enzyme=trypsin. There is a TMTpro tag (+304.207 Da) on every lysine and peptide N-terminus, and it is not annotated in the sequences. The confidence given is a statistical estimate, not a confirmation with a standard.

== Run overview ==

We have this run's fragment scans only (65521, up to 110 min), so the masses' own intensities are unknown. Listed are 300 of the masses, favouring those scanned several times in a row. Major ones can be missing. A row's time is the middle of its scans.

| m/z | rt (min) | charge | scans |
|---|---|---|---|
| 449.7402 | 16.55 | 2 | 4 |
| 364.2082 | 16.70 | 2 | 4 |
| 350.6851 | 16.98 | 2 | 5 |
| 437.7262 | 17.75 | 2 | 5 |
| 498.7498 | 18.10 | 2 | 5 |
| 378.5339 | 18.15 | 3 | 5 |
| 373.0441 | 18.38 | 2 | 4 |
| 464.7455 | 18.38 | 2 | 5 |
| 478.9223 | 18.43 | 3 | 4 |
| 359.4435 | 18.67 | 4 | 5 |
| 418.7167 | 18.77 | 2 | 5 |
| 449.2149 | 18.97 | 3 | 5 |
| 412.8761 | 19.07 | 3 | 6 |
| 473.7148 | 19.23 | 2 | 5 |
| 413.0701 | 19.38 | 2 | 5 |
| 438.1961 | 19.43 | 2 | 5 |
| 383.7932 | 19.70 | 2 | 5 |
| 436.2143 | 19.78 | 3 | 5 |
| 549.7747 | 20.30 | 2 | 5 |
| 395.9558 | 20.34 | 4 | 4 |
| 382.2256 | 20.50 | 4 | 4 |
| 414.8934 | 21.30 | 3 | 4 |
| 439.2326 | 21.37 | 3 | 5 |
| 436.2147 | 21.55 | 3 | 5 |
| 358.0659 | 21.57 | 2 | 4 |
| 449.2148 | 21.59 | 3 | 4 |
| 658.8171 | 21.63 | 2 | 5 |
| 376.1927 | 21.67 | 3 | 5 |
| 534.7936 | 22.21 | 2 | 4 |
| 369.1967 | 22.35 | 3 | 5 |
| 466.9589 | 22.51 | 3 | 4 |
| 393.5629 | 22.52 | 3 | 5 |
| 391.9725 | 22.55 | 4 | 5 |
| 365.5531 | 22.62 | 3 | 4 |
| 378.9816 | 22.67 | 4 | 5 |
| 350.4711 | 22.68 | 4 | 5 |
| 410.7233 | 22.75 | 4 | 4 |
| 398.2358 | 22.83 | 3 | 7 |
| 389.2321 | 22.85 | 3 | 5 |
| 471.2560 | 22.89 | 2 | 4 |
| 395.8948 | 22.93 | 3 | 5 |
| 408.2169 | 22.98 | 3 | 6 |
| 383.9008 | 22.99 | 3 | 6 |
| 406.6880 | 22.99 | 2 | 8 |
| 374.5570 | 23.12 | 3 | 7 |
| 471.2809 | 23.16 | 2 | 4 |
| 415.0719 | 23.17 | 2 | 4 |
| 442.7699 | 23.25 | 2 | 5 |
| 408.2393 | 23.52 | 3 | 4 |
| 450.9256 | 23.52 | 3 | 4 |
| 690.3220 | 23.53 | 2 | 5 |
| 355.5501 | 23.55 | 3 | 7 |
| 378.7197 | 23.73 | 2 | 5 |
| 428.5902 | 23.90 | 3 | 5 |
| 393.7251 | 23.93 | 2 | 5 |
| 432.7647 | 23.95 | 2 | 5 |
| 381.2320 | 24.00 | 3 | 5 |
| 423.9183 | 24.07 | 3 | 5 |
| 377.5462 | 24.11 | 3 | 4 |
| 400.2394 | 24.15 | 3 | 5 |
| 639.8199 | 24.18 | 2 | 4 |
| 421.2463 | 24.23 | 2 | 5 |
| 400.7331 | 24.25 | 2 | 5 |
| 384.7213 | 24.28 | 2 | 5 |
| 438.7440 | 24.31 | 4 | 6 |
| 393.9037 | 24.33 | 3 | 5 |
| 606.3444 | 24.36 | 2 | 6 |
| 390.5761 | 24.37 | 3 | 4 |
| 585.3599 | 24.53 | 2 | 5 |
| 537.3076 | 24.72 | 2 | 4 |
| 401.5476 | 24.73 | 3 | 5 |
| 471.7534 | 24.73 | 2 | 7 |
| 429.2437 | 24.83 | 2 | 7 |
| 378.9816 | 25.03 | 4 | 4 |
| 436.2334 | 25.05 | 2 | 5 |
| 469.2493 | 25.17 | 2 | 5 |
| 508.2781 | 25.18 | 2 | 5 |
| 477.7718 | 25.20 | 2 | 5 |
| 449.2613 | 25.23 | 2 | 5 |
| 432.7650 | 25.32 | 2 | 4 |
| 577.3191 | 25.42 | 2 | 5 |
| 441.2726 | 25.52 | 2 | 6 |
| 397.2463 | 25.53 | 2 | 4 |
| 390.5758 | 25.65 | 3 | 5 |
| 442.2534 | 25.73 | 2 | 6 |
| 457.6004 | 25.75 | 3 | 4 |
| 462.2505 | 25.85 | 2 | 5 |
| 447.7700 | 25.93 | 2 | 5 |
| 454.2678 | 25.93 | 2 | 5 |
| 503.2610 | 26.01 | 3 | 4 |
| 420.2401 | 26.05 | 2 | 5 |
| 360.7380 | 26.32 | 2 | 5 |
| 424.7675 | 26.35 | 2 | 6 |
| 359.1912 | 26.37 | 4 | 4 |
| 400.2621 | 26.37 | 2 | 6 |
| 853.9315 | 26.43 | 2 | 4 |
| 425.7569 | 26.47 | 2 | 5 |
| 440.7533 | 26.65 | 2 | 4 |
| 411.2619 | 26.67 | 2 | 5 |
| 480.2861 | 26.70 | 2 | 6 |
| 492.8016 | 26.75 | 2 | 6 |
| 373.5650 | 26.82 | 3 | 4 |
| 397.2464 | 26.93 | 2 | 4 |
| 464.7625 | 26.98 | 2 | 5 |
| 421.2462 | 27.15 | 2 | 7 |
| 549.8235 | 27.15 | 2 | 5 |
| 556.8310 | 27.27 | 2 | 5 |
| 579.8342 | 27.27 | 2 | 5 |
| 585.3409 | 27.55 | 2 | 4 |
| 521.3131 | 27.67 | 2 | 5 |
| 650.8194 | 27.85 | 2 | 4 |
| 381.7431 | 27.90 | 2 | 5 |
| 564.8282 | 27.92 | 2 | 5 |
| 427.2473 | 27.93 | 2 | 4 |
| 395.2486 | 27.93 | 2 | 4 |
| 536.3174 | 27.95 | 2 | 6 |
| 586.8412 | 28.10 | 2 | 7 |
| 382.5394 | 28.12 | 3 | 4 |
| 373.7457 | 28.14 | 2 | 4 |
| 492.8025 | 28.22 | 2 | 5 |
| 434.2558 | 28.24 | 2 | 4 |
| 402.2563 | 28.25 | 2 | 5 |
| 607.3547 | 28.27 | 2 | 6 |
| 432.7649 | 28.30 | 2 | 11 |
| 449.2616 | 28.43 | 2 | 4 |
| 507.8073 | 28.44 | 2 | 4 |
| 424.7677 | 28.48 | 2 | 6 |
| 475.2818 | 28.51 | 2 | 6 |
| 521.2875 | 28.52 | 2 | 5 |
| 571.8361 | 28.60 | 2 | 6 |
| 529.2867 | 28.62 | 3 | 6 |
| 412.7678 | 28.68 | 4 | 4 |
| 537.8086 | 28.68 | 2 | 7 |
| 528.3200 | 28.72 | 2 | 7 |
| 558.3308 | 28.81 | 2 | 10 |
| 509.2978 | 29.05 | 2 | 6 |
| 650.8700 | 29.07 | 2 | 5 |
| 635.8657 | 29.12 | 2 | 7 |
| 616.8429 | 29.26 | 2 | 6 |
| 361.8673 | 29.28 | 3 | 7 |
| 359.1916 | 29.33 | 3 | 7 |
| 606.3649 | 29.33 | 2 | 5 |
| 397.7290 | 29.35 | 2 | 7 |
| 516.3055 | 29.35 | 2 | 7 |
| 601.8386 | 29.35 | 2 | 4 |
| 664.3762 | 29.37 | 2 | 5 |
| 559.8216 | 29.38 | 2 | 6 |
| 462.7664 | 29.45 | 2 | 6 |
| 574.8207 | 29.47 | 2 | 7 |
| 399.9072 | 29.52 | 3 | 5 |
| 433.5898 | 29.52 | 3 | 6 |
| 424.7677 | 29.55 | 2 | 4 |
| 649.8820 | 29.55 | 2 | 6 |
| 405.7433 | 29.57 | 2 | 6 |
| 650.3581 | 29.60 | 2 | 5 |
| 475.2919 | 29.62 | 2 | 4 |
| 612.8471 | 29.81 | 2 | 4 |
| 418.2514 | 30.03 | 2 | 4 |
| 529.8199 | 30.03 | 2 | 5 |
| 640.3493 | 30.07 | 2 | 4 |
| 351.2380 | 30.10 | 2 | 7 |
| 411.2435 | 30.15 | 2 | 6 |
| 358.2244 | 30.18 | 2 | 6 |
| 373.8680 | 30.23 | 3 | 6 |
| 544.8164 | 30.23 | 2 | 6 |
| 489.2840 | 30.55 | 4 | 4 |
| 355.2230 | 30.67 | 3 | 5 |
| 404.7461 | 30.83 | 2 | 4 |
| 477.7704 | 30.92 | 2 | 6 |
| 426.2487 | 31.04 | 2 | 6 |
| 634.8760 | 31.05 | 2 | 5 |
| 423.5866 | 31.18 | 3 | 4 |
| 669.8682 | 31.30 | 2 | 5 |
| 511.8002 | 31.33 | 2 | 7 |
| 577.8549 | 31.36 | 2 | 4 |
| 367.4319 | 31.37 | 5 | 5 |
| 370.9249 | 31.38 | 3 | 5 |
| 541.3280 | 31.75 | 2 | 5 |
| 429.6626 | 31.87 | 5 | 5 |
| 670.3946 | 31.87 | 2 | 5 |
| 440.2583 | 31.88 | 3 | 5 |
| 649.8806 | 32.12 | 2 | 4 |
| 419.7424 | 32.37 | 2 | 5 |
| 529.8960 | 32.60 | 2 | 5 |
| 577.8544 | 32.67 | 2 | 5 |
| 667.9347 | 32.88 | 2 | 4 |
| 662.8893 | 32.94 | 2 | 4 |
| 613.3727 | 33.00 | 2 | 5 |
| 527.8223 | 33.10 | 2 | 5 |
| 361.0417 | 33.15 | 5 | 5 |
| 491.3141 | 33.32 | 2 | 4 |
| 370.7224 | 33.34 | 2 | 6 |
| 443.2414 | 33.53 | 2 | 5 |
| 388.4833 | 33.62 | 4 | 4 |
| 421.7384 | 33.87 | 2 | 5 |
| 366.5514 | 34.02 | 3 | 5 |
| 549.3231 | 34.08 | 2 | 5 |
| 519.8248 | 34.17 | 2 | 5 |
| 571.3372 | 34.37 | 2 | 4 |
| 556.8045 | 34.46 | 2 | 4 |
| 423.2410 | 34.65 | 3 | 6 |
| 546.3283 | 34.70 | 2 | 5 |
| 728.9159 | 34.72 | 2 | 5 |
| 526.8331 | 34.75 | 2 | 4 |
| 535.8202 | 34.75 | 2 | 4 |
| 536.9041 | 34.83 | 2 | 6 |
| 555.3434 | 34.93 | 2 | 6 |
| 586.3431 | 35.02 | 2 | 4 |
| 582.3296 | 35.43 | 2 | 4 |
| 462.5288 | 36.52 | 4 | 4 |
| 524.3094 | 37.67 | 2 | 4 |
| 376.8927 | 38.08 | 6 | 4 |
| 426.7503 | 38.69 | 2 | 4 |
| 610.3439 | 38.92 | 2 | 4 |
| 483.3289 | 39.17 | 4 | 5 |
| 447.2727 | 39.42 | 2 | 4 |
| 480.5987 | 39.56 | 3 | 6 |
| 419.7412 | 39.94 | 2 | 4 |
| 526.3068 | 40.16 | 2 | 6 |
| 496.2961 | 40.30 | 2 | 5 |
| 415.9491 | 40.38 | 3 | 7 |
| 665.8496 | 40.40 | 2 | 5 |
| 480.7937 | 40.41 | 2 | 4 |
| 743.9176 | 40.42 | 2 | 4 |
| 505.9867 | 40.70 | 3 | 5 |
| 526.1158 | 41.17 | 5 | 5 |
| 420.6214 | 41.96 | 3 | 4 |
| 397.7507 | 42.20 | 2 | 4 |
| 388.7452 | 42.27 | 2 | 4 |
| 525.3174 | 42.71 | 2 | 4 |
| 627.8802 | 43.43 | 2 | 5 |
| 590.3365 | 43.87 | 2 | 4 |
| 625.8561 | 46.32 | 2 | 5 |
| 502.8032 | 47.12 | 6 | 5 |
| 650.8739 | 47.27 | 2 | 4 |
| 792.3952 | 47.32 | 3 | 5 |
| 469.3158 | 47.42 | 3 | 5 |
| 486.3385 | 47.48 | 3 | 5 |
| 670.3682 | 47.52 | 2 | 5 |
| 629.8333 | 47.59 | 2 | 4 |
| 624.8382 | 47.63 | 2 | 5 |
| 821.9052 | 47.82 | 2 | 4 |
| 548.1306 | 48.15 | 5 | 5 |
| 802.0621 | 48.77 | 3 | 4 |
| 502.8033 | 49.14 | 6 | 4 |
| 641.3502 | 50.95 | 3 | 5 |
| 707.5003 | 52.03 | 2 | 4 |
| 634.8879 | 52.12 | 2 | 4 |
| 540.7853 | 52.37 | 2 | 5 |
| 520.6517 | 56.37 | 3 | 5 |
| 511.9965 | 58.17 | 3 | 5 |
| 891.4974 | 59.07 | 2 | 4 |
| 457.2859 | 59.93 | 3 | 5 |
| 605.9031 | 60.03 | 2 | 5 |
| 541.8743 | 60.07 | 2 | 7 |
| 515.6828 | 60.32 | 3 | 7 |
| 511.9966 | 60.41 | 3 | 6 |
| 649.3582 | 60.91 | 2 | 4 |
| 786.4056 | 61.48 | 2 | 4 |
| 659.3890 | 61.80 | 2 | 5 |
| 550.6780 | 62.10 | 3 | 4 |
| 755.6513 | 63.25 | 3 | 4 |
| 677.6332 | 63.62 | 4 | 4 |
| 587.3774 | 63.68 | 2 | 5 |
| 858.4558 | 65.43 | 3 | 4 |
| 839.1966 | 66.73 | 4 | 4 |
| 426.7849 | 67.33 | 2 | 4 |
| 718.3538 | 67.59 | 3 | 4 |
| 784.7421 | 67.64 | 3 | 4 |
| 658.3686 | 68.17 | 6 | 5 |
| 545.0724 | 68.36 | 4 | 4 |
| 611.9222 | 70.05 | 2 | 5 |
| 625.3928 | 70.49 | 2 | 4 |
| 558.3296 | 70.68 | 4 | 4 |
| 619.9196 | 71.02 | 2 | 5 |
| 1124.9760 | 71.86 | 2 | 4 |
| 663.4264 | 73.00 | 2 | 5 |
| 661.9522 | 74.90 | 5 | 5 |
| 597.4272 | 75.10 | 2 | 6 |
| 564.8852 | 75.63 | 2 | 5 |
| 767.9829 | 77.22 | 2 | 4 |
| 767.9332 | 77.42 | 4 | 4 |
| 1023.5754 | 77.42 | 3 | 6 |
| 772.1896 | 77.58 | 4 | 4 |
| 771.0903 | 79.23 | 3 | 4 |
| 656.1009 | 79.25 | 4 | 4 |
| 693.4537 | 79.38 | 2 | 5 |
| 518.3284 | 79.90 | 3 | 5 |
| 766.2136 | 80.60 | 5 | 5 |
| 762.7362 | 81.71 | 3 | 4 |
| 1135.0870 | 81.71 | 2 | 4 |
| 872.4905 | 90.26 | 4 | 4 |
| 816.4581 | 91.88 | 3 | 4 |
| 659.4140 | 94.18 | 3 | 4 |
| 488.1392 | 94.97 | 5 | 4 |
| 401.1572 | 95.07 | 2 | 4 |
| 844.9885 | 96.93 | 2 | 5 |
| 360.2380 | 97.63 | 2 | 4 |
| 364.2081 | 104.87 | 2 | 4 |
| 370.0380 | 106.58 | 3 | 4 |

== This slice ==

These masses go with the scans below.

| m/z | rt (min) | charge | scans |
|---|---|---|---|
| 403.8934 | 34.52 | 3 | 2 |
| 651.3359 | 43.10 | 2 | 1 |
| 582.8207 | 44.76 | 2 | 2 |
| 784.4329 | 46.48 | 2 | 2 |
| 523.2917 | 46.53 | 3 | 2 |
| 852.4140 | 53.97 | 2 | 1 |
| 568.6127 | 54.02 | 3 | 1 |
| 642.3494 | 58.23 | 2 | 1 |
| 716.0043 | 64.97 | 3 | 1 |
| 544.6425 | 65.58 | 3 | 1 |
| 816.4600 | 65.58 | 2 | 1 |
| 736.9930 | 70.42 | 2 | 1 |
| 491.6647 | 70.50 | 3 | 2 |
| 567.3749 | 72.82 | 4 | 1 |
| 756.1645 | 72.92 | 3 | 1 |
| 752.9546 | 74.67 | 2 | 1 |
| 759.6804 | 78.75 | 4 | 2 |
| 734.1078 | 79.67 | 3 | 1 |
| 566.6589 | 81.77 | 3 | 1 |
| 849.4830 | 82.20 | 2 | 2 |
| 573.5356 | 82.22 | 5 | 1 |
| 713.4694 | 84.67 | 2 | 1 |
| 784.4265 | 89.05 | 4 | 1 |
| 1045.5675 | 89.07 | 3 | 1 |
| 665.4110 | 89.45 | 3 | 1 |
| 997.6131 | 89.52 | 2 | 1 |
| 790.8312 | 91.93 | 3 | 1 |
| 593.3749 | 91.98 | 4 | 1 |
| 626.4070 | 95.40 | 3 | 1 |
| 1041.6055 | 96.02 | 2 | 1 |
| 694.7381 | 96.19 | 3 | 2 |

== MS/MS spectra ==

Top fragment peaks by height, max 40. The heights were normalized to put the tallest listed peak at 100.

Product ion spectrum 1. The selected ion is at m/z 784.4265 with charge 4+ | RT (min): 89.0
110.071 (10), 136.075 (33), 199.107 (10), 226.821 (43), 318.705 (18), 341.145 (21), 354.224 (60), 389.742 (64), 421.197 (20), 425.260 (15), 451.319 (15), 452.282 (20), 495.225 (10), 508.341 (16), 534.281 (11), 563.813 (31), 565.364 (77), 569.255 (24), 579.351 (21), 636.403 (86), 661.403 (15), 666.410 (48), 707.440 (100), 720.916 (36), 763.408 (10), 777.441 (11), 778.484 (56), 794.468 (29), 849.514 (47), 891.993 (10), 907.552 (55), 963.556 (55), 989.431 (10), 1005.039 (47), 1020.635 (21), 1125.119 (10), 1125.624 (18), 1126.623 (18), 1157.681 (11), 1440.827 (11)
Peaks accounted for: y1 (451.32), y2 (508.34), y4 (666.41), y5 (794.47), y6 (907.55), y7 (1020.64), y8 2+ (579.35), y10 (1440.83), y10 2+ (720.92), y13 2+ (891.99), y15 2+ (1005.04), b1 (452.28), b2 (565.36), b3 (636.40), b4 (707.44), b5 (778.48), b6 (849.51), b7 (963.56), b8 (1126.62), y5-NH3 (777.44), int. PEN (341.15), int. PWH (421.20), int. PWHI (534.28), int. PENID (569.26), imm(H) (110.07), imm(Y) (136.08)
Top hit: FIAAAANYPENIDPWHILQTGGK
ID confidence: near certain, 99%
Alternative assignments: none

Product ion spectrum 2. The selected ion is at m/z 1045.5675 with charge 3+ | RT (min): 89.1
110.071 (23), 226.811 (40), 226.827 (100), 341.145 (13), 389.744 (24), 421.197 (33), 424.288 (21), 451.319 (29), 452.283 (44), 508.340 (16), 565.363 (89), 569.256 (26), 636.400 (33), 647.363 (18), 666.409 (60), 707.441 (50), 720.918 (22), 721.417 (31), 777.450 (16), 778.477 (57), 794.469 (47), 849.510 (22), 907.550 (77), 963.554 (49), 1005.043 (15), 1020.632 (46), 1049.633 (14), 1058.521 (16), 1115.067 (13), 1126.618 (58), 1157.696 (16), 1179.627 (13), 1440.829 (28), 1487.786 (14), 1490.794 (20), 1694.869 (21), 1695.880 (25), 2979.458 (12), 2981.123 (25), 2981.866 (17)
Same neutral mass as scan 1, in a different charge state and at about the same time. The peaks in common include scan 1's y2, y4, y5, y6, y7, y10, y10 2+ and y15 2+.
Peaks accounted for: y1 (451.32), y2 (508.34), y4 (666.41), y5 (794.47), y6 (907.55), y7 (1020.63), y8 (1157.70), y10 (1440.83), y10 2+ (720.92), y15 2+ (1005.04), b1 (452.28), b2 (565.36), b3 (636.40), b4 (707.44), b5 (778.48), b6 (849.51), b7 (963.55), b8 (1126.62), b13 (1694.87), y5-NH3 (777.45), a1 (424.29), int. PEN (341.15), int. PWH (421.20), int. PENID (569.26), int. PWHIL (647.36), imm(H) (110.07), y10 2+ M+1 (721.42), b13 M+1 (1695.88)
Top hit: FIAAAANYPENIDPWHILQTGGK
ID confidence: near certain, 99%
Alternative assignments: none

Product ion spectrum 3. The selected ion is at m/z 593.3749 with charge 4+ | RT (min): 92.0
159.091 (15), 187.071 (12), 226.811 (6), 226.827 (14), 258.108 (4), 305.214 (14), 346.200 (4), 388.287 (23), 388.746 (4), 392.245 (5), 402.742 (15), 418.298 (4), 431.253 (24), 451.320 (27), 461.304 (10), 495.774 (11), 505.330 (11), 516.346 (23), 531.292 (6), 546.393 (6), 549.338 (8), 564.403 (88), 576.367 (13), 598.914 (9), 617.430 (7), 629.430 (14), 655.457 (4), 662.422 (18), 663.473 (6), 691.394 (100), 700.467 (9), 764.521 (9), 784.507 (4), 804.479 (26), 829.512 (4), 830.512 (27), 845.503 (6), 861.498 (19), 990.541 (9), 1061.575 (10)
Peaks accounted for: y1 (451.32), y2 (564.40), y3 (663.47), y4 (764.52), y5 2+ (598.91), y6 2+ (655.46), b1 (392.25), b2 (505.33), b3 (576.37), b4 (691.39), b5 (804.48), b6 (861.50), b7 (990.54), b8 (1061.58), y2-H2O (546.39), b11-H2O 2+ (845.50), int. AD (187.07), int. GEA (258.11), int. ALK (617.43), cleaved tag (305.21)
Top hit: SLADIGEALKTVLK
ID confidence: near certain, 99%
Alternative assignments: none

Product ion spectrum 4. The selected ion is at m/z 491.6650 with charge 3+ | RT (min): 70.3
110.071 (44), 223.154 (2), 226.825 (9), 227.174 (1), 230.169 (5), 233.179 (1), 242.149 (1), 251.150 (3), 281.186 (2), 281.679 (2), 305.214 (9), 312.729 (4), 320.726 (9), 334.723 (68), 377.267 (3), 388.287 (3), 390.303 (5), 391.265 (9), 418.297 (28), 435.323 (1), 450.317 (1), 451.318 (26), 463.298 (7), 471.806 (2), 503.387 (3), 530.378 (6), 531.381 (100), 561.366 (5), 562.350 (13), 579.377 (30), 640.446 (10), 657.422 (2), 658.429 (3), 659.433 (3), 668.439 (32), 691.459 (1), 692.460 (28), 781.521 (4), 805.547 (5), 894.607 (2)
Peaks accounted for: y1 (451.32), y2 (579.38), y3 (692.46), y4 (805.55), y5 2+ (471.81), b1 (418.30), b2 (531.38), b3 (668.44), b3 2+ (334.72), b4 (781.52), b4 2+ (391.27), b5 (894.61), y2-H2O (561.37), y2-NH3 (562.35), y2-NH3 2+ (281.68), a1 (390.30), a2 (503.39), a3 (640.45), int. LH-CO (223.15), int. II (227.17), int. IQ (242.15), int. LH (251.15), imm(H) (110.07), cleaved tag (305.21)
Top hit: LLHIIQK
ID confidence: near certain, 99%
Alternative assignments: none

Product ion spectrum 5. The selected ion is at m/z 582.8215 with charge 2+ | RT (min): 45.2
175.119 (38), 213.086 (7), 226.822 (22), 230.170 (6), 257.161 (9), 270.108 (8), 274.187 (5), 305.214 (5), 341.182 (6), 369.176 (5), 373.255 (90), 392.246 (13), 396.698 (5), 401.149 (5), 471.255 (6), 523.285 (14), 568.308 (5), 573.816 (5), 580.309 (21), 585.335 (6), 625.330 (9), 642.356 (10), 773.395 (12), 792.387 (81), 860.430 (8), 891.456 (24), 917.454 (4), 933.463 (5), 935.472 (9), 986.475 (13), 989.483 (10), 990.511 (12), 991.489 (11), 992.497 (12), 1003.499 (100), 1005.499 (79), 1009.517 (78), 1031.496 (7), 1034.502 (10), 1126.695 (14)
Peaks accounted for: y1 (175.12), y2 (274.19), y3 (373.26), y5 (585.34), y6 (642.36), y7 (773.40), b1 (392.25), b2 (523.29), b3 (580.31), b5 (792.39), b6 (891.46), y2-NH3 (257.16), y4-NH3 (471.26), y5-NH3 (568.31), y6-NH3 (625.33), p-H2O 2+ (573.82), int. PD (213.09), int. GPD (270.11), int. GPDV (369.18), int. MGPD (401.15), cleaved tag (305.21)
Top hit: SMGPDVVR
ID confidence: near certain, 99%
Alternative assignments: none

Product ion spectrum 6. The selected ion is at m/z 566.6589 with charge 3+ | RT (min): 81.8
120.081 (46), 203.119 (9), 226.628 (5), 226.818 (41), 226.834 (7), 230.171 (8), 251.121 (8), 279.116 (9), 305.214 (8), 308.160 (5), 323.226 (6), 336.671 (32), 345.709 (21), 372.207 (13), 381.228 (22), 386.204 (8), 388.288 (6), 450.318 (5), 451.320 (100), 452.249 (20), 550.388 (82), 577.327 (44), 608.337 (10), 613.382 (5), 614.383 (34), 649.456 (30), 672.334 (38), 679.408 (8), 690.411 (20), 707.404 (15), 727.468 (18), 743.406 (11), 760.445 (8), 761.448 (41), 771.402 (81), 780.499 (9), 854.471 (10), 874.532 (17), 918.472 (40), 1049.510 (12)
Peaks accounted for: y1 (451.32), y2 (550.39), y3 (649.46), y4 (780.50), b1 (452.25), b3 (672.33), b4 (771.40), b5 (918.47), b6 (1049.51), b3-CH4SO (608.34), b4-CH4SO (707.40), b5-CH4SO (854.47), a4 (743.41), int. FM-CO (251.12), int. FM (279.12), imm(F) (120.08), cleaved tag (305.21)
Top hit: M[Oxidation]YGVFMVVK
ID confidence: near certain, 99%
Alternative assignments: none
Probably mixed in: SANIALVLYK, charge 3, m/z 567.36; its peaks: b3 (577.33), y2 (614.38), b4 (690.41), y3 (727.47), b5 (761.45), b6 (874.53)

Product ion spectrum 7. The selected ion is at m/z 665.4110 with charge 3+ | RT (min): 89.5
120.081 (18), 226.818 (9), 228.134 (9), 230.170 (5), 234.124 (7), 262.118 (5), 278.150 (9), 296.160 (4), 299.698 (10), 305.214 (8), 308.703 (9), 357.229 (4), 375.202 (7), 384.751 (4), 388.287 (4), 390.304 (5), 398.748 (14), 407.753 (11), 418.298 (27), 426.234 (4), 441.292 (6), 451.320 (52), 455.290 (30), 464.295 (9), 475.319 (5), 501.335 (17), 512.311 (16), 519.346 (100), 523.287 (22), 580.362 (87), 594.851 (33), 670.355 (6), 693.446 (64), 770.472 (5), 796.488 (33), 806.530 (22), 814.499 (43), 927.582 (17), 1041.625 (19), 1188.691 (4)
Peaks accounted for: y1 (451.32), y2 (580.36), y3 (693.45), y4 (806.53), b1 (418.30), b2 (519.35), b5 (814.50), b6 (927.58), b7 (1041.63), b8 (1188.69), b2-H2O (501.34), b5-H2O (796.49), a1 (390.30), int. LN (228.13), int. NF-CO (234.12), int. NF (262.12), int. TPP-H2O (278.15), int. TPP (296.16), int. LNF (375.20), int. PTLN (426.23), int. PPTLN (523.29), int. PPTLNF (670.36), imm(F) (120.08), cleaved tag (305.21)
Top hit: ITPPTLNFLIEK
ID confidence: near certain, 99%
Alternative assignments: none

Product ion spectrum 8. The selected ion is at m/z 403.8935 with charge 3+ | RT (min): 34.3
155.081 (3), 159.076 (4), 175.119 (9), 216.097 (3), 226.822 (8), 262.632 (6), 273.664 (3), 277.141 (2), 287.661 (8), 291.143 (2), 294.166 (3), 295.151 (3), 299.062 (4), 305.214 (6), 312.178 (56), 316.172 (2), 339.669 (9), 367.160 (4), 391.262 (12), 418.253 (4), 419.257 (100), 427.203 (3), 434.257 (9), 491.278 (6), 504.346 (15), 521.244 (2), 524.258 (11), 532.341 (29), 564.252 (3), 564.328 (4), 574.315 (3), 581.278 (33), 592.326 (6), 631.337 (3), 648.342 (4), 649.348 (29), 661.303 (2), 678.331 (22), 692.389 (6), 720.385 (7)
Peaks accounted for: y1 (175.12), y2 (312.18), y3 (427.20), y4 (524.26), y4 2+ (262.63), y5 (581.28), y5 2+ (291.14), y6 (678.33), y6 2+ (339.67), b1 (419.26), b2 (532.34), y2-H2O (294.17), y2-NH3 (295.15), y5-NH3 (564.25), y6-NH3 (661.30), a1 (391.26), a2 (504.35), int. PG (155.08), int. PGPD (367.16), cleaved tag (305.21)
Top hit: NLPGPDHR
ID confidence: near certain, 99%
Alternative assignments: none

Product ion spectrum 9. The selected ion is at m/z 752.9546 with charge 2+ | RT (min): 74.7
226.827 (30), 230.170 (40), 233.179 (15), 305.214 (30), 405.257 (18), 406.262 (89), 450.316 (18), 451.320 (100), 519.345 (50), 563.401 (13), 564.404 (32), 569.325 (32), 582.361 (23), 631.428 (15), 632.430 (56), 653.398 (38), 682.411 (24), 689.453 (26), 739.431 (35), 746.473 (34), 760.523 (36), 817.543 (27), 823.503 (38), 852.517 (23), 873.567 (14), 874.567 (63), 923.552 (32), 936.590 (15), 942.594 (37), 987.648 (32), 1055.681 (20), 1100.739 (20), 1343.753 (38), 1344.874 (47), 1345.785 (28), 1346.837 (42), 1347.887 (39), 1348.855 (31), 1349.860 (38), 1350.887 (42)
Peaks accounted for: y1 (451.32), y2 (582.36), y3 (653.40), y5 (823.50), y6 (936.59), b1 (406.26), b2 (569.33), b3 (682.41), b4 (739.43), b5 (852.52), b6 (923.55), cleaved tag (305.21)
Top hit: TYLGLAMK
ID confidence: near certain, 99%
Alternative assignments: none
Probably mixed in: TILGGPVLK, charge 2, m/z 753.50; its peaks: b2 (519.35), y2 (564.40), b3 (632.43), b4 (689.45), b5 (746.47), y4 (760.52), y5 (817.54), y6 (874.57), b7 (942.59), y7 (987.65), b8 (1055.68), y8 (1100.74)

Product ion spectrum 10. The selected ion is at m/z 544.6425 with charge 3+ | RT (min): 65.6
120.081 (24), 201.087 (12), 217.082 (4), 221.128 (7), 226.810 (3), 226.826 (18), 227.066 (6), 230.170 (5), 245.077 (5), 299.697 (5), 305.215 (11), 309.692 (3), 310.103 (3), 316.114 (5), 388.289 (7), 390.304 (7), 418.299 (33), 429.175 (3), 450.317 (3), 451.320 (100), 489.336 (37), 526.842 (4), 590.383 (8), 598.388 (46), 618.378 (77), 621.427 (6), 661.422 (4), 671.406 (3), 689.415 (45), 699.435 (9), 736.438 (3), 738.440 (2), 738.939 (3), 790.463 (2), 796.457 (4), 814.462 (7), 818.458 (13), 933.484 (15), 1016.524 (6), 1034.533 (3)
Peaks accounted for: y1 (451.32), y2 (598.39), y2 2+ (299.70), y3 (699.44), y4 (814.46), b1 (418.30), b2 (489.34), b3 (618.38), b4 (689.42), b5 (818.46), b6 (933.48), b7 (1034.53), y4-H2O (796.46), b4-H2O (671.41), b7-H2O (1016.52), a1 (390.30), a3 (590.38), a4 (661.42), a5 (790.46), int. AE (201.09), int. DT (217.08), int. ED-H2O (227.07), int. ED (245.08), int. AED (316.11), imm(F) (120.08), cleaved tag (305.22)
Top hit: LAEAEDTFK
ID confidence: near certain, 99%
Alternative assignments: none

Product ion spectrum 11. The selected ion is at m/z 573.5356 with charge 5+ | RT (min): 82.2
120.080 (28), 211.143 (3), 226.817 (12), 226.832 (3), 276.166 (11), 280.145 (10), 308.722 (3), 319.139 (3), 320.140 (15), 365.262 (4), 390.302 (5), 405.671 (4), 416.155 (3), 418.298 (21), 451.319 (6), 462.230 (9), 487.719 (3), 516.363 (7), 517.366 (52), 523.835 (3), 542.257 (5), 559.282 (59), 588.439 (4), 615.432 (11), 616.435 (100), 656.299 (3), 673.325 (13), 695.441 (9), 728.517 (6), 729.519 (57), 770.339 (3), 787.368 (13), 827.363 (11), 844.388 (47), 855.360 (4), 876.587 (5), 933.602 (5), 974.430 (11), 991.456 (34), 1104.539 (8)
Peaks accounted for: -
Top hit: none found
Seems to contain ions of: LVVLFGNNPGETR, charge 3, m/z 574.00; its peaks: y2 (276.17), y4 (462.23), b2 (517.37), y5 (559.28), b3 (616.44), y6 (673.33), b4 (729.52), y7 (787.37), y8 (844.39), b5 (876.59), y9 (991.46), y10 (1104.54)

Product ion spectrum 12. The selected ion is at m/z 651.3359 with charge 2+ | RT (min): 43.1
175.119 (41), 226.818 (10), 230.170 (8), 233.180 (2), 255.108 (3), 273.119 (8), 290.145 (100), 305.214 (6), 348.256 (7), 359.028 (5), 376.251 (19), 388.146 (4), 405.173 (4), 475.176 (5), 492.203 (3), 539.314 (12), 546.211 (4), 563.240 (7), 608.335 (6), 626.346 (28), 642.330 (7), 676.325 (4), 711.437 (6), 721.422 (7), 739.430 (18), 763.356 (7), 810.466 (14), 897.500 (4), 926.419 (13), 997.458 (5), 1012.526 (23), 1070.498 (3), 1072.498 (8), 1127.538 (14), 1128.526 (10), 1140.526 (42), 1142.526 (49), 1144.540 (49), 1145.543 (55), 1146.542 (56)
Peaks accounted for: y1 (175.12), y2 (290.15), y3 (405.17), y4 (492.20), y5 (563.24), y6 (676.33), y7 (763.36), y8 (926.42), b1 (376.25), b2 (539.31), b3 (626.35), b4 (739.43), b5 (810.47), b6 (897.50), b7 (1012.53), y2-NH3 (273.12), y3-NH3 (388.15), y4-NH3 (475.18), y5-NH3 (546.21), b3-H2O (608.34), b4-H2O (721.42), a1 (348.26), a4 (711.44), p-H2O 2+ (642.33), cleaved tag (305.21)
Top hit: AYSIASDDR
ID confidence: near certain, 99%
Alternative assignments: none

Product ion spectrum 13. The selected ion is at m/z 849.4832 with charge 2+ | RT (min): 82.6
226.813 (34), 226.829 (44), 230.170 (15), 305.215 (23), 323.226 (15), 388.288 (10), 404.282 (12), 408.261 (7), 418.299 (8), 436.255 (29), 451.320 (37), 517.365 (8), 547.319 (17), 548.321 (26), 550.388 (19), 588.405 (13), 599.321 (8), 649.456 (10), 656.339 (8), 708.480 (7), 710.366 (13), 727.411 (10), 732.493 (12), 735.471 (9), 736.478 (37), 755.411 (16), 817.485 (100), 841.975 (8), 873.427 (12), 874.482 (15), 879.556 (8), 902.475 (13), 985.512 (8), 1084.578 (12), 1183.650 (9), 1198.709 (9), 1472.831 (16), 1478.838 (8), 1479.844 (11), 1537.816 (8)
The same neutral mass as scan 6, at another charge. A modification may sit on another residue here, which would move the fragments between the two sites. Recurring here: that scan's y1, y2 and y3.
Peaks accounted for: y1 (451.32), y2 (550.39), y3 (649.46), b1 (436.26), b2 (599.32), b3 (656.34), b4 (755.41), b5 (902.48), y4-CH4SO (732.49), y8-CH4SO (1198.71), b6-CH4SO (985.51), b7-CH4SO (1084.58), b8-CH4SO (1183.65), a1 (408.26), a4 (727.41), a5 (874.48), p-CH4SO 2+ (817.49), cleaved tag (305.22)
Top hit: MYGVFM[Oxidation]VVK
ID confidence: near certain, 99%
Alternative assignments: none

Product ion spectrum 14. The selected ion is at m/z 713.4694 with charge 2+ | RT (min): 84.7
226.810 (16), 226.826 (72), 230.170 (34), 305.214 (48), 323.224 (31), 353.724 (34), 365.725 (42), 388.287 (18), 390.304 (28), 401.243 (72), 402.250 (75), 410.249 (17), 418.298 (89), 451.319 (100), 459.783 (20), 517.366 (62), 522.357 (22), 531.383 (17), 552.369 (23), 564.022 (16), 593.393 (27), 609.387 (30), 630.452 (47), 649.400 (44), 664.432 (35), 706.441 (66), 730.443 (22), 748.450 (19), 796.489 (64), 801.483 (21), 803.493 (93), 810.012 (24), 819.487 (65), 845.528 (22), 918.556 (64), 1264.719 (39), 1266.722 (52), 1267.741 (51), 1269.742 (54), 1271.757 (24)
Peaks accounted for: y1 (451.32), y2 (552.37), y4 (796.49), b1 (418.30), b2 (517.37), b3 (630.45), a1 (390.30), cleaved tag (305.21)
Top hit: IVLPFTK
ID confidence: very likely, 95%
Alternative assignments: none

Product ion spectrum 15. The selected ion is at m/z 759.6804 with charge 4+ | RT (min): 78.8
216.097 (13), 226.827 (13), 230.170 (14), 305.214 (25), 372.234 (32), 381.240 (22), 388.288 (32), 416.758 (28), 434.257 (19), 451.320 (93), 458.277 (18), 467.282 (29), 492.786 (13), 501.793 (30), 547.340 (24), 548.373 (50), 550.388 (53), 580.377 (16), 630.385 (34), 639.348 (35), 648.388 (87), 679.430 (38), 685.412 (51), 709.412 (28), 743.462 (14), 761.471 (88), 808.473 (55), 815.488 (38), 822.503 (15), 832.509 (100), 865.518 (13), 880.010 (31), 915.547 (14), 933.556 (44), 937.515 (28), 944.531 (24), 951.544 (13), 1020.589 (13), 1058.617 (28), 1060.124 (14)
Peaks accounted for: y1 (451.32), y2 (550.39), y3 (679.43), y4 (808.47), y5 (937.52), y6 2+ (685.41), y8 2+ (815.49), y9 2+ (880.01), y10 2+ (944.53), b1 (434.26), b2 (547.34), b3 (648.39), b4 (761.47), b5 (832.51), b6 (933.56), b7 (1020.59), b4-H2O (743.46), b6-H2O (915.55), int. SQ (216.10), int. FK (580.38), int. ELFK (822.50), cleaved tag (305.21)
Top hit: ELTLATSQEELFKEEEVK
ID confidence: near certain, 99%
Alternative assignments: none

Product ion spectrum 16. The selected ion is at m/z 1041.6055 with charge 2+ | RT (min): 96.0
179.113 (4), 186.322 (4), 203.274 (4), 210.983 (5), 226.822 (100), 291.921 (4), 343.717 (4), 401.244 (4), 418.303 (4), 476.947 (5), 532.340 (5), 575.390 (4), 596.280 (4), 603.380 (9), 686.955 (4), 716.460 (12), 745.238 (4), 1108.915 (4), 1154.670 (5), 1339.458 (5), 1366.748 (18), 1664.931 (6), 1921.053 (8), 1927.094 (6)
Peaks accounted for: y9 (1154.67), y11 (1366.75), y14 (1664.93), b1 (418.30), b2 (532.34), b3 (603.38), b4 (716.46), a3 (575.39)
Top hit: LNALPDVLEQFIHLR
ID confidence: very likely, 90%
Alternative assignments: none

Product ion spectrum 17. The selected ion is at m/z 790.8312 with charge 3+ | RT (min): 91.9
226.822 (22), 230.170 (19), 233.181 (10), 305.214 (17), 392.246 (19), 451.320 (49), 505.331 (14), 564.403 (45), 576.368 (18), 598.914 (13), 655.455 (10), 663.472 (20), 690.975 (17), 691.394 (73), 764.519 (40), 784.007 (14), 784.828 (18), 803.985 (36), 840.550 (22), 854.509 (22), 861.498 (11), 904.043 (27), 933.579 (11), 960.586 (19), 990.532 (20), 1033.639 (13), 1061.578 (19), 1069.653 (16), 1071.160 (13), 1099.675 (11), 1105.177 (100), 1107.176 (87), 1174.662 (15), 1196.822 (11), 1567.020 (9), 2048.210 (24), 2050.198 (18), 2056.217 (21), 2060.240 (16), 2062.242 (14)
Same neutral mass as scan 3, in a different charge state and at about the same time. Shared peaks include that scan's b6, b8, y1, y2, y3, y4, y5 2+ and y6 2+.
Peaks accounted for: y1 (451.32), y2 (564.40), y3 (663.47), y4 (764.52), y5 (1196.82), y5 2+ (598.91), y6 2+ (655.46), y7 2+ (690.98), y9 (1567.02), y9 2+ (784.01), y10 2+ (840.55), y12 2+ (933.58), b1 (392.25), b2 (505.33), b3 (576.37), b4 (691.39), b6 (861.50), b8 (1061.58), b9 (1174.66), b10 2+ (803.99), b11 2+ (854.51), b12 2+ (904.04), b13 2+ (960.59), p-H2O 3+ (784.83), cleaved tag (305.21)
Top hit: SLADIGEALKTVLK
ID confidence: near certain, 99%
Alternative assignments: none

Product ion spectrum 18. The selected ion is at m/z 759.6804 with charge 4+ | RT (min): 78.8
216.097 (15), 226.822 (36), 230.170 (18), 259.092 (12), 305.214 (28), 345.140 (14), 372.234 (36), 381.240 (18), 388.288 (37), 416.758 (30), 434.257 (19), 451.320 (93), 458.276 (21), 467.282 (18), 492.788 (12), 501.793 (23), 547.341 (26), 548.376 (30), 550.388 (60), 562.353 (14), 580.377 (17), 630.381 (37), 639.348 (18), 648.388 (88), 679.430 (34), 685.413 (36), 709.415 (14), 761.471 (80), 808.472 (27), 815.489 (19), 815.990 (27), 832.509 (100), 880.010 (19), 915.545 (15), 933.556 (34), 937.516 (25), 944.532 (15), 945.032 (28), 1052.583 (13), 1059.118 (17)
The same precursor as scan 15 and at about the same time. Recurring here: scan 15's y2, y3, y4, y5, y6 2+, y8 2+, y9 2+ and y10 2+.
Peaks accounted for: y1 (451.32), y2 (550.39), y3 (679.43), y4 (808.47), y5 (937.52), y6 2+ (685.41), y8 2+ (815.49), y9 2+ (880.01), y10 2+ (944.53), b1 (434.26), b2 (547.34), b3 (648.39), b4 (761.47), b5 (832.51), b6 (933.56), b3-H2O (630.38), b6-H2O (915.55), int. SQ (216.10), int. EE (259.09), int. SQE (345.14), int. KE (562.35), int. FK (580.38), int. FKE (709.42), cleaved tag (305.21), y8 2+ M+1 (815.99), y10 2+ M+1 (945.03)
Top hit: ELTLATSQEELFKEEEVK
ID confidence: near certain, 99%
Alternative assignments: none

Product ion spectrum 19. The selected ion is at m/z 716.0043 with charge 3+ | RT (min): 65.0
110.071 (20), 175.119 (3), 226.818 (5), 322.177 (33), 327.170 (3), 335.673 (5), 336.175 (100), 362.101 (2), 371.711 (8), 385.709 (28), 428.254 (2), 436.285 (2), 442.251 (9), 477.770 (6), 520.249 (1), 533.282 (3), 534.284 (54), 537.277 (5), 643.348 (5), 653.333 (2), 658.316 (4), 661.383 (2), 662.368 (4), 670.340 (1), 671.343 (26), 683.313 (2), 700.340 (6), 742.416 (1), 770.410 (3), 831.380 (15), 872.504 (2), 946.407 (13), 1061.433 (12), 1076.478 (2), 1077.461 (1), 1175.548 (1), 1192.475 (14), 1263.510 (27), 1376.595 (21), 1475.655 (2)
Peaks accounted for: y1 (175.12), y5 (537.28), y6 (700.34), y7 (831.38), y8 (946.41), y9 (1061.43), y10 (1192.48), y11 (1263.51), y12 (1376.60), y13 (1475.66), b3 (534.28), b4 (671.34), b4 2+ (336.18), b5 (770.41), b5 2+ (385.71), b6 2+ (442.25), b7 2+ (477.77), b10 2+ (658.32), y5-NH3 (520.25), y6-NH3 (683.31), b4-H2O (653.33), b4-H2O 2+ (327.17), a4 (643.35), a5 (742.42), int. MDD (362.10), imm(H) (110.07)
Top hit: GGDHVIAMDDMYGGTFR
ID confidence: near certain, 99%
Alternative assignments: none

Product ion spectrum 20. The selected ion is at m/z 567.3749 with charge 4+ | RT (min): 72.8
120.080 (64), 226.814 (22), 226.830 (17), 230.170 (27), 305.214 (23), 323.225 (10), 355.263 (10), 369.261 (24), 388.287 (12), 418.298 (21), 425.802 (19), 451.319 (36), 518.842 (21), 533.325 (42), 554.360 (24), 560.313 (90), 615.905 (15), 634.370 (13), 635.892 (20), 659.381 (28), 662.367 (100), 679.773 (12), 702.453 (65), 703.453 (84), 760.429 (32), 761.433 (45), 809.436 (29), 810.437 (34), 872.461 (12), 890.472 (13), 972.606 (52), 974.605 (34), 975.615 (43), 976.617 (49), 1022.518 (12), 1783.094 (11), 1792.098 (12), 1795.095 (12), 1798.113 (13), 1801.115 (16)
Peaks accounted for: y1 (451.32), y5 2+ (615.91), b1 2+ (369.26), b2 2+ (425.80), b3 2+ (518.84), b4 2+ (554.36), b5 2+ (635.89), cleaved tag (305.21)
Top hit: KLWAYIKK
ID confidence: very likely, 90%
Alternative assignments: none

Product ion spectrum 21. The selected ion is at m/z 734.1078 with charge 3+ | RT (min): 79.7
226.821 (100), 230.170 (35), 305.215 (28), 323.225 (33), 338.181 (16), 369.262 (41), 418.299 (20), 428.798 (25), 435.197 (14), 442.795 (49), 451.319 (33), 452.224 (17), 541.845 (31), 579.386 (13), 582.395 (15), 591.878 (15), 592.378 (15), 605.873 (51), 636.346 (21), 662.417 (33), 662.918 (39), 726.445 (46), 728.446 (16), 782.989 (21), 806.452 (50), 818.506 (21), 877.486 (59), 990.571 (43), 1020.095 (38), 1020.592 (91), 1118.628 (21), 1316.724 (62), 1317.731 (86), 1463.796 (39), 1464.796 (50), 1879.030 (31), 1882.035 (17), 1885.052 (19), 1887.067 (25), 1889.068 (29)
Peaks accounted for: y2 (338.18), y3 (452.22), y5 (636.35), y7 (806.45), y8 (877.49), y9 (990.57), y10 (1118.63), y12 (1316.72), y13 (1463.80), b1 2+ (369.26), b2 2+ (442.80), b4 2+ (541.85), b5 2+ (605.87), b6 2+ (662.42), b8 2+ (726.45), b9 2+ (782.99), b10 2+ (818.51), y3-NH3 (435.20), cleaved tag (305.22), b6 2+ M+1 (662.92), y12 M+1 (1317.73), y13 M+1 (1464.80)
Top hit: KFPTQLAGLAINYR
ID confidence: near certain, 99%
Alternative assignments: none

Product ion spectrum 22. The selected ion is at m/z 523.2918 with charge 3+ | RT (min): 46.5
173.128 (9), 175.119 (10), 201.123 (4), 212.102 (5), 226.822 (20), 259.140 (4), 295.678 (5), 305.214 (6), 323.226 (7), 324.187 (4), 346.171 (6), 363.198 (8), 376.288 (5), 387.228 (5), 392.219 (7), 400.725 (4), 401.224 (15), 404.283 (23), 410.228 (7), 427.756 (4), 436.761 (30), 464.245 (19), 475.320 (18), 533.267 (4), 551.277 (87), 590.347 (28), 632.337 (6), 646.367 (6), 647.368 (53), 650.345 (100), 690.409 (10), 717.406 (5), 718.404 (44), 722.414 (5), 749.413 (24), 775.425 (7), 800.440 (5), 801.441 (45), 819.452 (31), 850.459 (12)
Peaks accounted for: y1 (175.12), y3 (363.20), y4 (464.25), y5 (551.28), y6 (650.35), y7 (749.41), y8 (850.46), b1 (404.28), b2 (475.32), b3 (590.35), b4 (647.37), b5 (718.40), b6 (819.45), y2-NH3 (259.14), y3-NH3 (346.17), y5-H2O (533.27), y6-H2O (632.34), b6-H2O (801.44), a1 (376.29), a5 (690.41), int. TV-CO (173.13), int. TV (201.12), cleaved tag (305.21)
Top hit: VADGATVVSTSTR
ID confidence: near certain, 99%
Alternative assignments: none

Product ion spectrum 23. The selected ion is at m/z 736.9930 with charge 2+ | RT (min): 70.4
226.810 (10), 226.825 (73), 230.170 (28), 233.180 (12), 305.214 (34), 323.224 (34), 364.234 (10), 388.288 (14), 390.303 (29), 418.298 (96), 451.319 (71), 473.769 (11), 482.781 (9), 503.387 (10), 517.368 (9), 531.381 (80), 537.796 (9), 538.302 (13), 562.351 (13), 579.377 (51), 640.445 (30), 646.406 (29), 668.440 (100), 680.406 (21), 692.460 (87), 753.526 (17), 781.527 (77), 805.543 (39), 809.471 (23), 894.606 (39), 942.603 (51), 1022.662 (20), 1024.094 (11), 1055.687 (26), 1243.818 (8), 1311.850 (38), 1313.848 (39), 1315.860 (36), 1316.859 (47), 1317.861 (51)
Same neutral mass as scan 4, in a different charge state and at about the same time. Shared peaks include scan 4's b2, b3, b4, b5, y1, y2, y3 and y4.
Peaks accounted for: y1 (451.32), y2 (579.38), y3 (692.46), y4 (805.54), y5 (942.60), y6 (1055.69), b1 (418.30), b2 (531.38), b3 (668.44), b4 (781.53), b5 (894.61), b6 (1022.66), y2-NH3 (562.35), a1 (390.30), a2 (503.39), a3 (640.45), a4 (753.53), int. LHI (364.23), cleaved tag (305.21)
Top hit: LLHIIQK
ID confidence: near certain, 99%
Alternative assignments: none

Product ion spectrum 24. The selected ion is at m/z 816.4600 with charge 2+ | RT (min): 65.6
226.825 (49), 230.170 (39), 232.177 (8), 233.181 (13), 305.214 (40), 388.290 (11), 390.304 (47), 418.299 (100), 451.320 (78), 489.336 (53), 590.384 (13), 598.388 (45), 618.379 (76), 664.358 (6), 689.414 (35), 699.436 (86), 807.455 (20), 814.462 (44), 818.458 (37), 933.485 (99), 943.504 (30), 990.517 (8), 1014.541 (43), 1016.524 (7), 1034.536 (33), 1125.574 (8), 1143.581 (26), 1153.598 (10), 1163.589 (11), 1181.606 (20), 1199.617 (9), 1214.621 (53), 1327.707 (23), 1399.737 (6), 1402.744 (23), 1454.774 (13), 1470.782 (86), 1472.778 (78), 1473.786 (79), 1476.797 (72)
The same neutral mass as scan 10, in a different charge state and at about the same time. Recurring here: that scan's b4, b5, b6, b7, y1, y2, y3 and y4.
Peaks accounted for: y1 (451.32), y2 (598.39), y3 (699.44), y4 (814.46), y5 (943.50), y6 (1014.54), y7 (1143.58), y8 (1214.62), b1 (418.30), b2 (489.34), b3 (618.38), b4 (689.41), b5 (818.46), b6 (933.49), b7 (1034.54), b8 (1181.61), y7-H2O (1125.57), b7-H2O (1016.52), b8-H2O (1163.59), a1 (390.30), a3 (590.38), p-H2O 2+ (807.46), cleaved tag (305.21)
Top hit: LAEAEDTFK
ID confidence: near certain, 99%
Alternative assignments: none

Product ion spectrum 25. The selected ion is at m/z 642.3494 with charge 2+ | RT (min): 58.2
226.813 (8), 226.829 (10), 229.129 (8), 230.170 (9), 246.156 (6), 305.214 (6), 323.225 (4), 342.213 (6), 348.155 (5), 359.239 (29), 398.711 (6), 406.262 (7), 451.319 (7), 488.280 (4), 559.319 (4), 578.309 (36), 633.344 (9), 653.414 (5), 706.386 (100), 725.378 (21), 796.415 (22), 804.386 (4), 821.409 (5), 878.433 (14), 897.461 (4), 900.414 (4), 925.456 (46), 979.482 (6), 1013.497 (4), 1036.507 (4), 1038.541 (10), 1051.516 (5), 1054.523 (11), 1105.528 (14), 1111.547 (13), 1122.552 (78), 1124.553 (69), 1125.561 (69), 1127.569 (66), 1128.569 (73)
Peaks accounted for: y2 (246.16), y3 (359.24), y4 (488.28), y5 (559.32), y6 (706.39), y7 (821.41), y8 (878.43), b1 (406.26), b3 (578.31), b4 (725.38), b5 (796.42), b6 (925.46), b7 (1038.54), y2-NH3 (229.13), y3-NH3 (342.21), y7-NH3 (804.39), a6 (897.46), p-H2O 2+ (633.34), int. FAE (348.16), cleaved tag (305.21)
Top hit: TGDFAELAR
ID confidence: near certain, 99%
Alternative assignments: none

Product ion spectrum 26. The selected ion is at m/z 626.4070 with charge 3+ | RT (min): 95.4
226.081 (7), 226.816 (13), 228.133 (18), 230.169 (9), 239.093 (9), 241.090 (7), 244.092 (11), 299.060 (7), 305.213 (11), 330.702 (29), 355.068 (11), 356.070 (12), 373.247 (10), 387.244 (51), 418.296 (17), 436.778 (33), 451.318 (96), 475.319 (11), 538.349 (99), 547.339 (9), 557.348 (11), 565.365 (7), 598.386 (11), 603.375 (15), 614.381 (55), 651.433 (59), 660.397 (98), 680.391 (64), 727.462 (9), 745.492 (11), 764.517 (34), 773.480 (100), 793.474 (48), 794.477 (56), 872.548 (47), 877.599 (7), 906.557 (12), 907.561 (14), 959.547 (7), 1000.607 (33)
Peaks accounted for: y1 (451.32), y2 (538.35), y3 (651.43), y4 (764.52), y5 (877.60), b2 (475.32), b3 (603.38), b4 (660.40), b5 (773.48), b6 (872.55), b7 (1000.61), int. VQ (228.13), cleaved tag (305.21)
Top hit: GLQGLVQILISK
ID confidence: near certain, 98%
Alternative assignments: none
Probably mixed in: IFDIINELYK, charge 3, m/z 626.04; its peaks: b2 (565.37), y2 (614.38), b3 (680.39), y3 (727.46), b4 (793.47), b5 (906.56)

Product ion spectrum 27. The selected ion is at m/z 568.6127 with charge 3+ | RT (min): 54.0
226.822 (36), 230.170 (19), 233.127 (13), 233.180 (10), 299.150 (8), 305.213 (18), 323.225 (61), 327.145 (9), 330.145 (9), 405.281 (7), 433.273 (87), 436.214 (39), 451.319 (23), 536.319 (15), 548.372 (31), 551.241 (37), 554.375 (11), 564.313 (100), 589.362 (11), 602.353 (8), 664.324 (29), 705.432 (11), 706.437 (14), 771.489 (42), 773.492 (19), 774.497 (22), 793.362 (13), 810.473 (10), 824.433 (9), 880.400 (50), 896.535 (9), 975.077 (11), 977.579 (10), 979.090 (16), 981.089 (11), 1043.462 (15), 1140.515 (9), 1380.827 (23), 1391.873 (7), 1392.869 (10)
Peaks accounted for: y4 (436.21), y5 (551.24), y6 (664.32), y7 (793.36), y8 (880.40), y9 (1043.46), y10 (1140.52), b1 (433.27), b2 (564.31), b4 (824.43), a1 (405.28), a2 (536.32), cleaved tag (305.21)
Top hit: QMPYSELDSSSR
ID confidence: near certain, 99%
Alternative assignments: none

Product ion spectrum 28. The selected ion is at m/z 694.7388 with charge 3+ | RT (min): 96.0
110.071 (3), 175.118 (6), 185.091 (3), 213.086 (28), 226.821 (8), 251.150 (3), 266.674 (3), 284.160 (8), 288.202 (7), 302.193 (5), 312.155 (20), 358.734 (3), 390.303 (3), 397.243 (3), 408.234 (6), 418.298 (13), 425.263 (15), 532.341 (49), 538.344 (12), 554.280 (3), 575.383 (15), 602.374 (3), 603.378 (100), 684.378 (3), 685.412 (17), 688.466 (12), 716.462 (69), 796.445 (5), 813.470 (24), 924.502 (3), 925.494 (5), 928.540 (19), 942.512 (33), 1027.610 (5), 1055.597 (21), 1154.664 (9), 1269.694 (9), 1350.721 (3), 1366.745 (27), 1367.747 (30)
Same neutral mass as scan 16, at another charge and at about the same time. Shared peaks include scan 16's b1, b2, b3, b4, y9 and y11.
Peaks accounted for: y1 (175.12), y2 (288.20), y3 (425.26), y4 (538.34), y5 (685.41), y6 (813.47), y7 (942.51), y8 (1055.60), y9 (1154.66), y10 (1269.69), y11 (1366.75), b1 (418.30), b2 (532.34), b3 (603.38), b4 (716.46), b6 (928.54), b7 (1027.61), y3-NH3 (408.23), y6-NH3 (796.45), y7-H2O (924.50), y7-NH3 (925.49), a1 (390.30), a3 (575.38), a4 (688.47), int. PD-CO (185.09), int. PD (213.09), int. IH (251.15), int. PDV (312.16), int. PDVLE (554.28), imm(H) (110.07), y11 M+1 (1367.75)
Top hit: LNALPDVLEQFIHLR
ID confidence: near certain, 99%
Alternative assignments: none

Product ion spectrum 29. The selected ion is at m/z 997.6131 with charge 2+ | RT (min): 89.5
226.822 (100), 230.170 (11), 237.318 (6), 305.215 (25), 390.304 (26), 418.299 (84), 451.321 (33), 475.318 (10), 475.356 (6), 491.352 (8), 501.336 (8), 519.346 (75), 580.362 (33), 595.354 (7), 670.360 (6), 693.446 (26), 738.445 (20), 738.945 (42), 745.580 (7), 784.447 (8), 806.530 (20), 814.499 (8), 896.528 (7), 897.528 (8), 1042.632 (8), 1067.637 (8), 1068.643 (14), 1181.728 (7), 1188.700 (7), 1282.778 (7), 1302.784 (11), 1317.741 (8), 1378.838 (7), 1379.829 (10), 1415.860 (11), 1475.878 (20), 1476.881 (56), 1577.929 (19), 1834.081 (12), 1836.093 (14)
Same neutral mass as scan 7, in a different charge state and at about the same time. The peaks in common include scan 7's b1, b2, b5, b8, y1, y2, y3 and y4.
Peaks accounted for: y1 (451.32), y2 (580.36), y3 (693.45), y4 (806.53), y6 (1067.64), y9 (1378.84), y10 (1475.88), y10 2+ (738.45), b1 (418.30), b2 (519.35), b5 (814.50), b8 (1188.70), b2-H2O (501.34), a1 (390.30), a2 (491.35), int. PPTLNF (670.36), cleaved tag (305.22)
Top hit: ITPPTLNFLIEK
ID confidence: near certain, 99%
Alternative assignments: none

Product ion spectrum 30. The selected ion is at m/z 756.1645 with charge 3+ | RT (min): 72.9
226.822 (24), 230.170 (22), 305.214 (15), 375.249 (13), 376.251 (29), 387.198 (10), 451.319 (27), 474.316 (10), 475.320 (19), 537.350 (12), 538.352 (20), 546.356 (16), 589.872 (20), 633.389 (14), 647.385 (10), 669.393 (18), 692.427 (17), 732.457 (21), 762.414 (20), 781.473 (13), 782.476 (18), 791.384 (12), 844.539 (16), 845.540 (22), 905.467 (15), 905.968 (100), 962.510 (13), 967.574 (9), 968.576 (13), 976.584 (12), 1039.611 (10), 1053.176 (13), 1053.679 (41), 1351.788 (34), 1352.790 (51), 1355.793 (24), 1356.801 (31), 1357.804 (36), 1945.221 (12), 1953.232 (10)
Peaks accounted for: y1 (451.32), b6 2+ (692.43), cleaved tag (305.21)
Top hit: KLWAYIKK
ID confidence: very likely, 90%
Alternative assignments: none

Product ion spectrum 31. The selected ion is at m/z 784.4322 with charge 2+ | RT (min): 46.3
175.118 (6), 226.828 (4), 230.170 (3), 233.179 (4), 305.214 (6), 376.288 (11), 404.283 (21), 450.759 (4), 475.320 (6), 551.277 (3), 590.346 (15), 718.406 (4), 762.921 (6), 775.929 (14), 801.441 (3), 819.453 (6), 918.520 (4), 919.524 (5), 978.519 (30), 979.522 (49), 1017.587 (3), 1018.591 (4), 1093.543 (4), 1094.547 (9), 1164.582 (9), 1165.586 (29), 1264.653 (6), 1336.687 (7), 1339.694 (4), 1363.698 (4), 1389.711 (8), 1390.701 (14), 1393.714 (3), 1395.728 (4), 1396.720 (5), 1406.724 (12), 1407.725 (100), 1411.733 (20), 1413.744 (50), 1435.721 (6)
Same neutral mass as scan 22, at another charge and at about the same time. Recurring here: that scan's b1, b2, b3, b5, b6, y1 and y5.
Peaks accounted for: y1 (175.12), y5 (551.28), y10 (978.52), y11 (1093.54), y12 (1164.58), b1 (404.28), b2 (475.32), b3 (590.35), b5 (718.41), b6 (819.45), b7 (918.52), b8 (1017.59), b6-H2O (801.44), a1 (376.29), cleaved tag (305.21)
Top hit: VADGATVVSTSTR
ID confidence: near certain, 99%
Alternative assignments: none

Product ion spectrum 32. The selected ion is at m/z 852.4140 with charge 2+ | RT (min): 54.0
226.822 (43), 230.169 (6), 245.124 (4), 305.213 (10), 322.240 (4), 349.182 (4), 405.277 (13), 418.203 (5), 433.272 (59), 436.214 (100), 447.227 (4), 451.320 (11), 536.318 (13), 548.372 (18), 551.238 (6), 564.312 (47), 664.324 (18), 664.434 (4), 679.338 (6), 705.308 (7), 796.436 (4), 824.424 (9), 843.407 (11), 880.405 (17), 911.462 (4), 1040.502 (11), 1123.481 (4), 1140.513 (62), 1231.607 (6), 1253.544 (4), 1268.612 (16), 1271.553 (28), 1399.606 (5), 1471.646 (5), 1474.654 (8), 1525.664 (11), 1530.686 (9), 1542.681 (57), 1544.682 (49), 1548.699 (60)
The same neutral mass as scan 27, at another charge and at about the same time. Shared peaks include scan 27's b1, b2, b4, y4, y5, y6, y8 and y10.
Peaks accounted for: y3 (349.18), y4 (436.21), y5 (551.24), y6 (664.32), y8 (880.41), y10 (1140.51), y11 (1271.55), b1 (433.27), b2 (564.31), b4 (824.42), b5 (911.46), b6 (1040.50), b8 (1268.61), y2-NH3 (245.12), y4-H2O (418.20), y10-NH3 (1123.48), y11-H2O (1253.54), a1 (405.28), a2 (536.32), a4 (796.44), p-H2O 2+ (843.41), int. PYSELD (705.31), cleaved tag (305.21)
Top hit: QMPYSELDSSSR
ID confidence: near certain, 99%
Alternative assignments: none

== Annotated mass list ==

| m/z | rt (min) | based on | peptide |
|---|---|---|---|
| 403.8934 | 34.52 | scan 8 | NLPGPDHR |
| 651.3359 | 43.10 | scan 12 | AYSIASDDR |
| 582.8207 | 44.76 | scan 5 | SMGPDVVR |
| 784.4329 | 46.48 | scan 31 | VADGATVVSTSTR |
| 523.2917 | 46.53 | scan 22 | VADGATVVSTSTR |
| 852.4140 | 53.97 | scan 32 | QMPYSELDSSSR |
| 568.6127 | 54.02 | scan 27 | QMPYSELDSSSR |
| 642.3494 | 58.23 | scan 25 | TGDFAELAR |
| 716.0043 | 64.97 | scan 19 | GGDHVIAMDDMYGGTFR |
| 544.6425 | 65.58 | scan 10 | LAEAEDTFK |
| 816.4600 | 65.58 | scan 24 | LAEAEDTFK |
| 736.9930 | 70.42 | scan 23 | LLHIIQK |
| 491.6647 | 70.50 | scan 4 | LLHIIQK |
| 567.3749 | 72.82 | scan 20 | KLWAYIKK |
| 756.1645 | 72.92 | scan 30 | KLWAYIKK |
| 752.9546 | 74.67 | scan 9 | TYLGLAMK |
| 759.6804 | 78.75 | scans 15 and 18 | ELTLATSQEELFKEEEVK |
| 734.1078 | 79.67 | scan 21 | KFPTQLAGLAINYR |
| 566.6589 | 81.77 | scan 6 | M[Oxidation]YGVFMVVK |
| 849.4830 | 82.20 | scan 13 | MYGVFM[Oxidation]VVK |
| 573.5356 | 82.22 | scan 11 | unassigned |
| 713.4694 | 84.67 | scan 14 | IVLPFTK |
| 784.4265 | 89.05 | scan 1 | FIAAAANYPENIDPWHILQTGGK |
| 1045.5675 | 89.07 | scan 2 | FIAAAANYPENIDPWHILQTGGK |
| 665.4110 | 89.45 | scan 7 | ITPPTLNFLIEK |
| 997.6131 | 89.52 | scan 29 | ITPPTLNFLIEK |
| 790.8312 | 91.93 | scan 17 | SLADIGEALKTVLK |
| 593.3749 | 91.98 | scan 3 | SLADIGEALKTVLK |
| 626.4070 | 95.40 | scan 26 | GLQGLVQILISK |
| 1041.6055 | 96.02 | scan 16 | LNALPDVLEQFIHLR |
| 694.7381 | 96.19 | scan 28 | LNALPDVLEQFIHLR |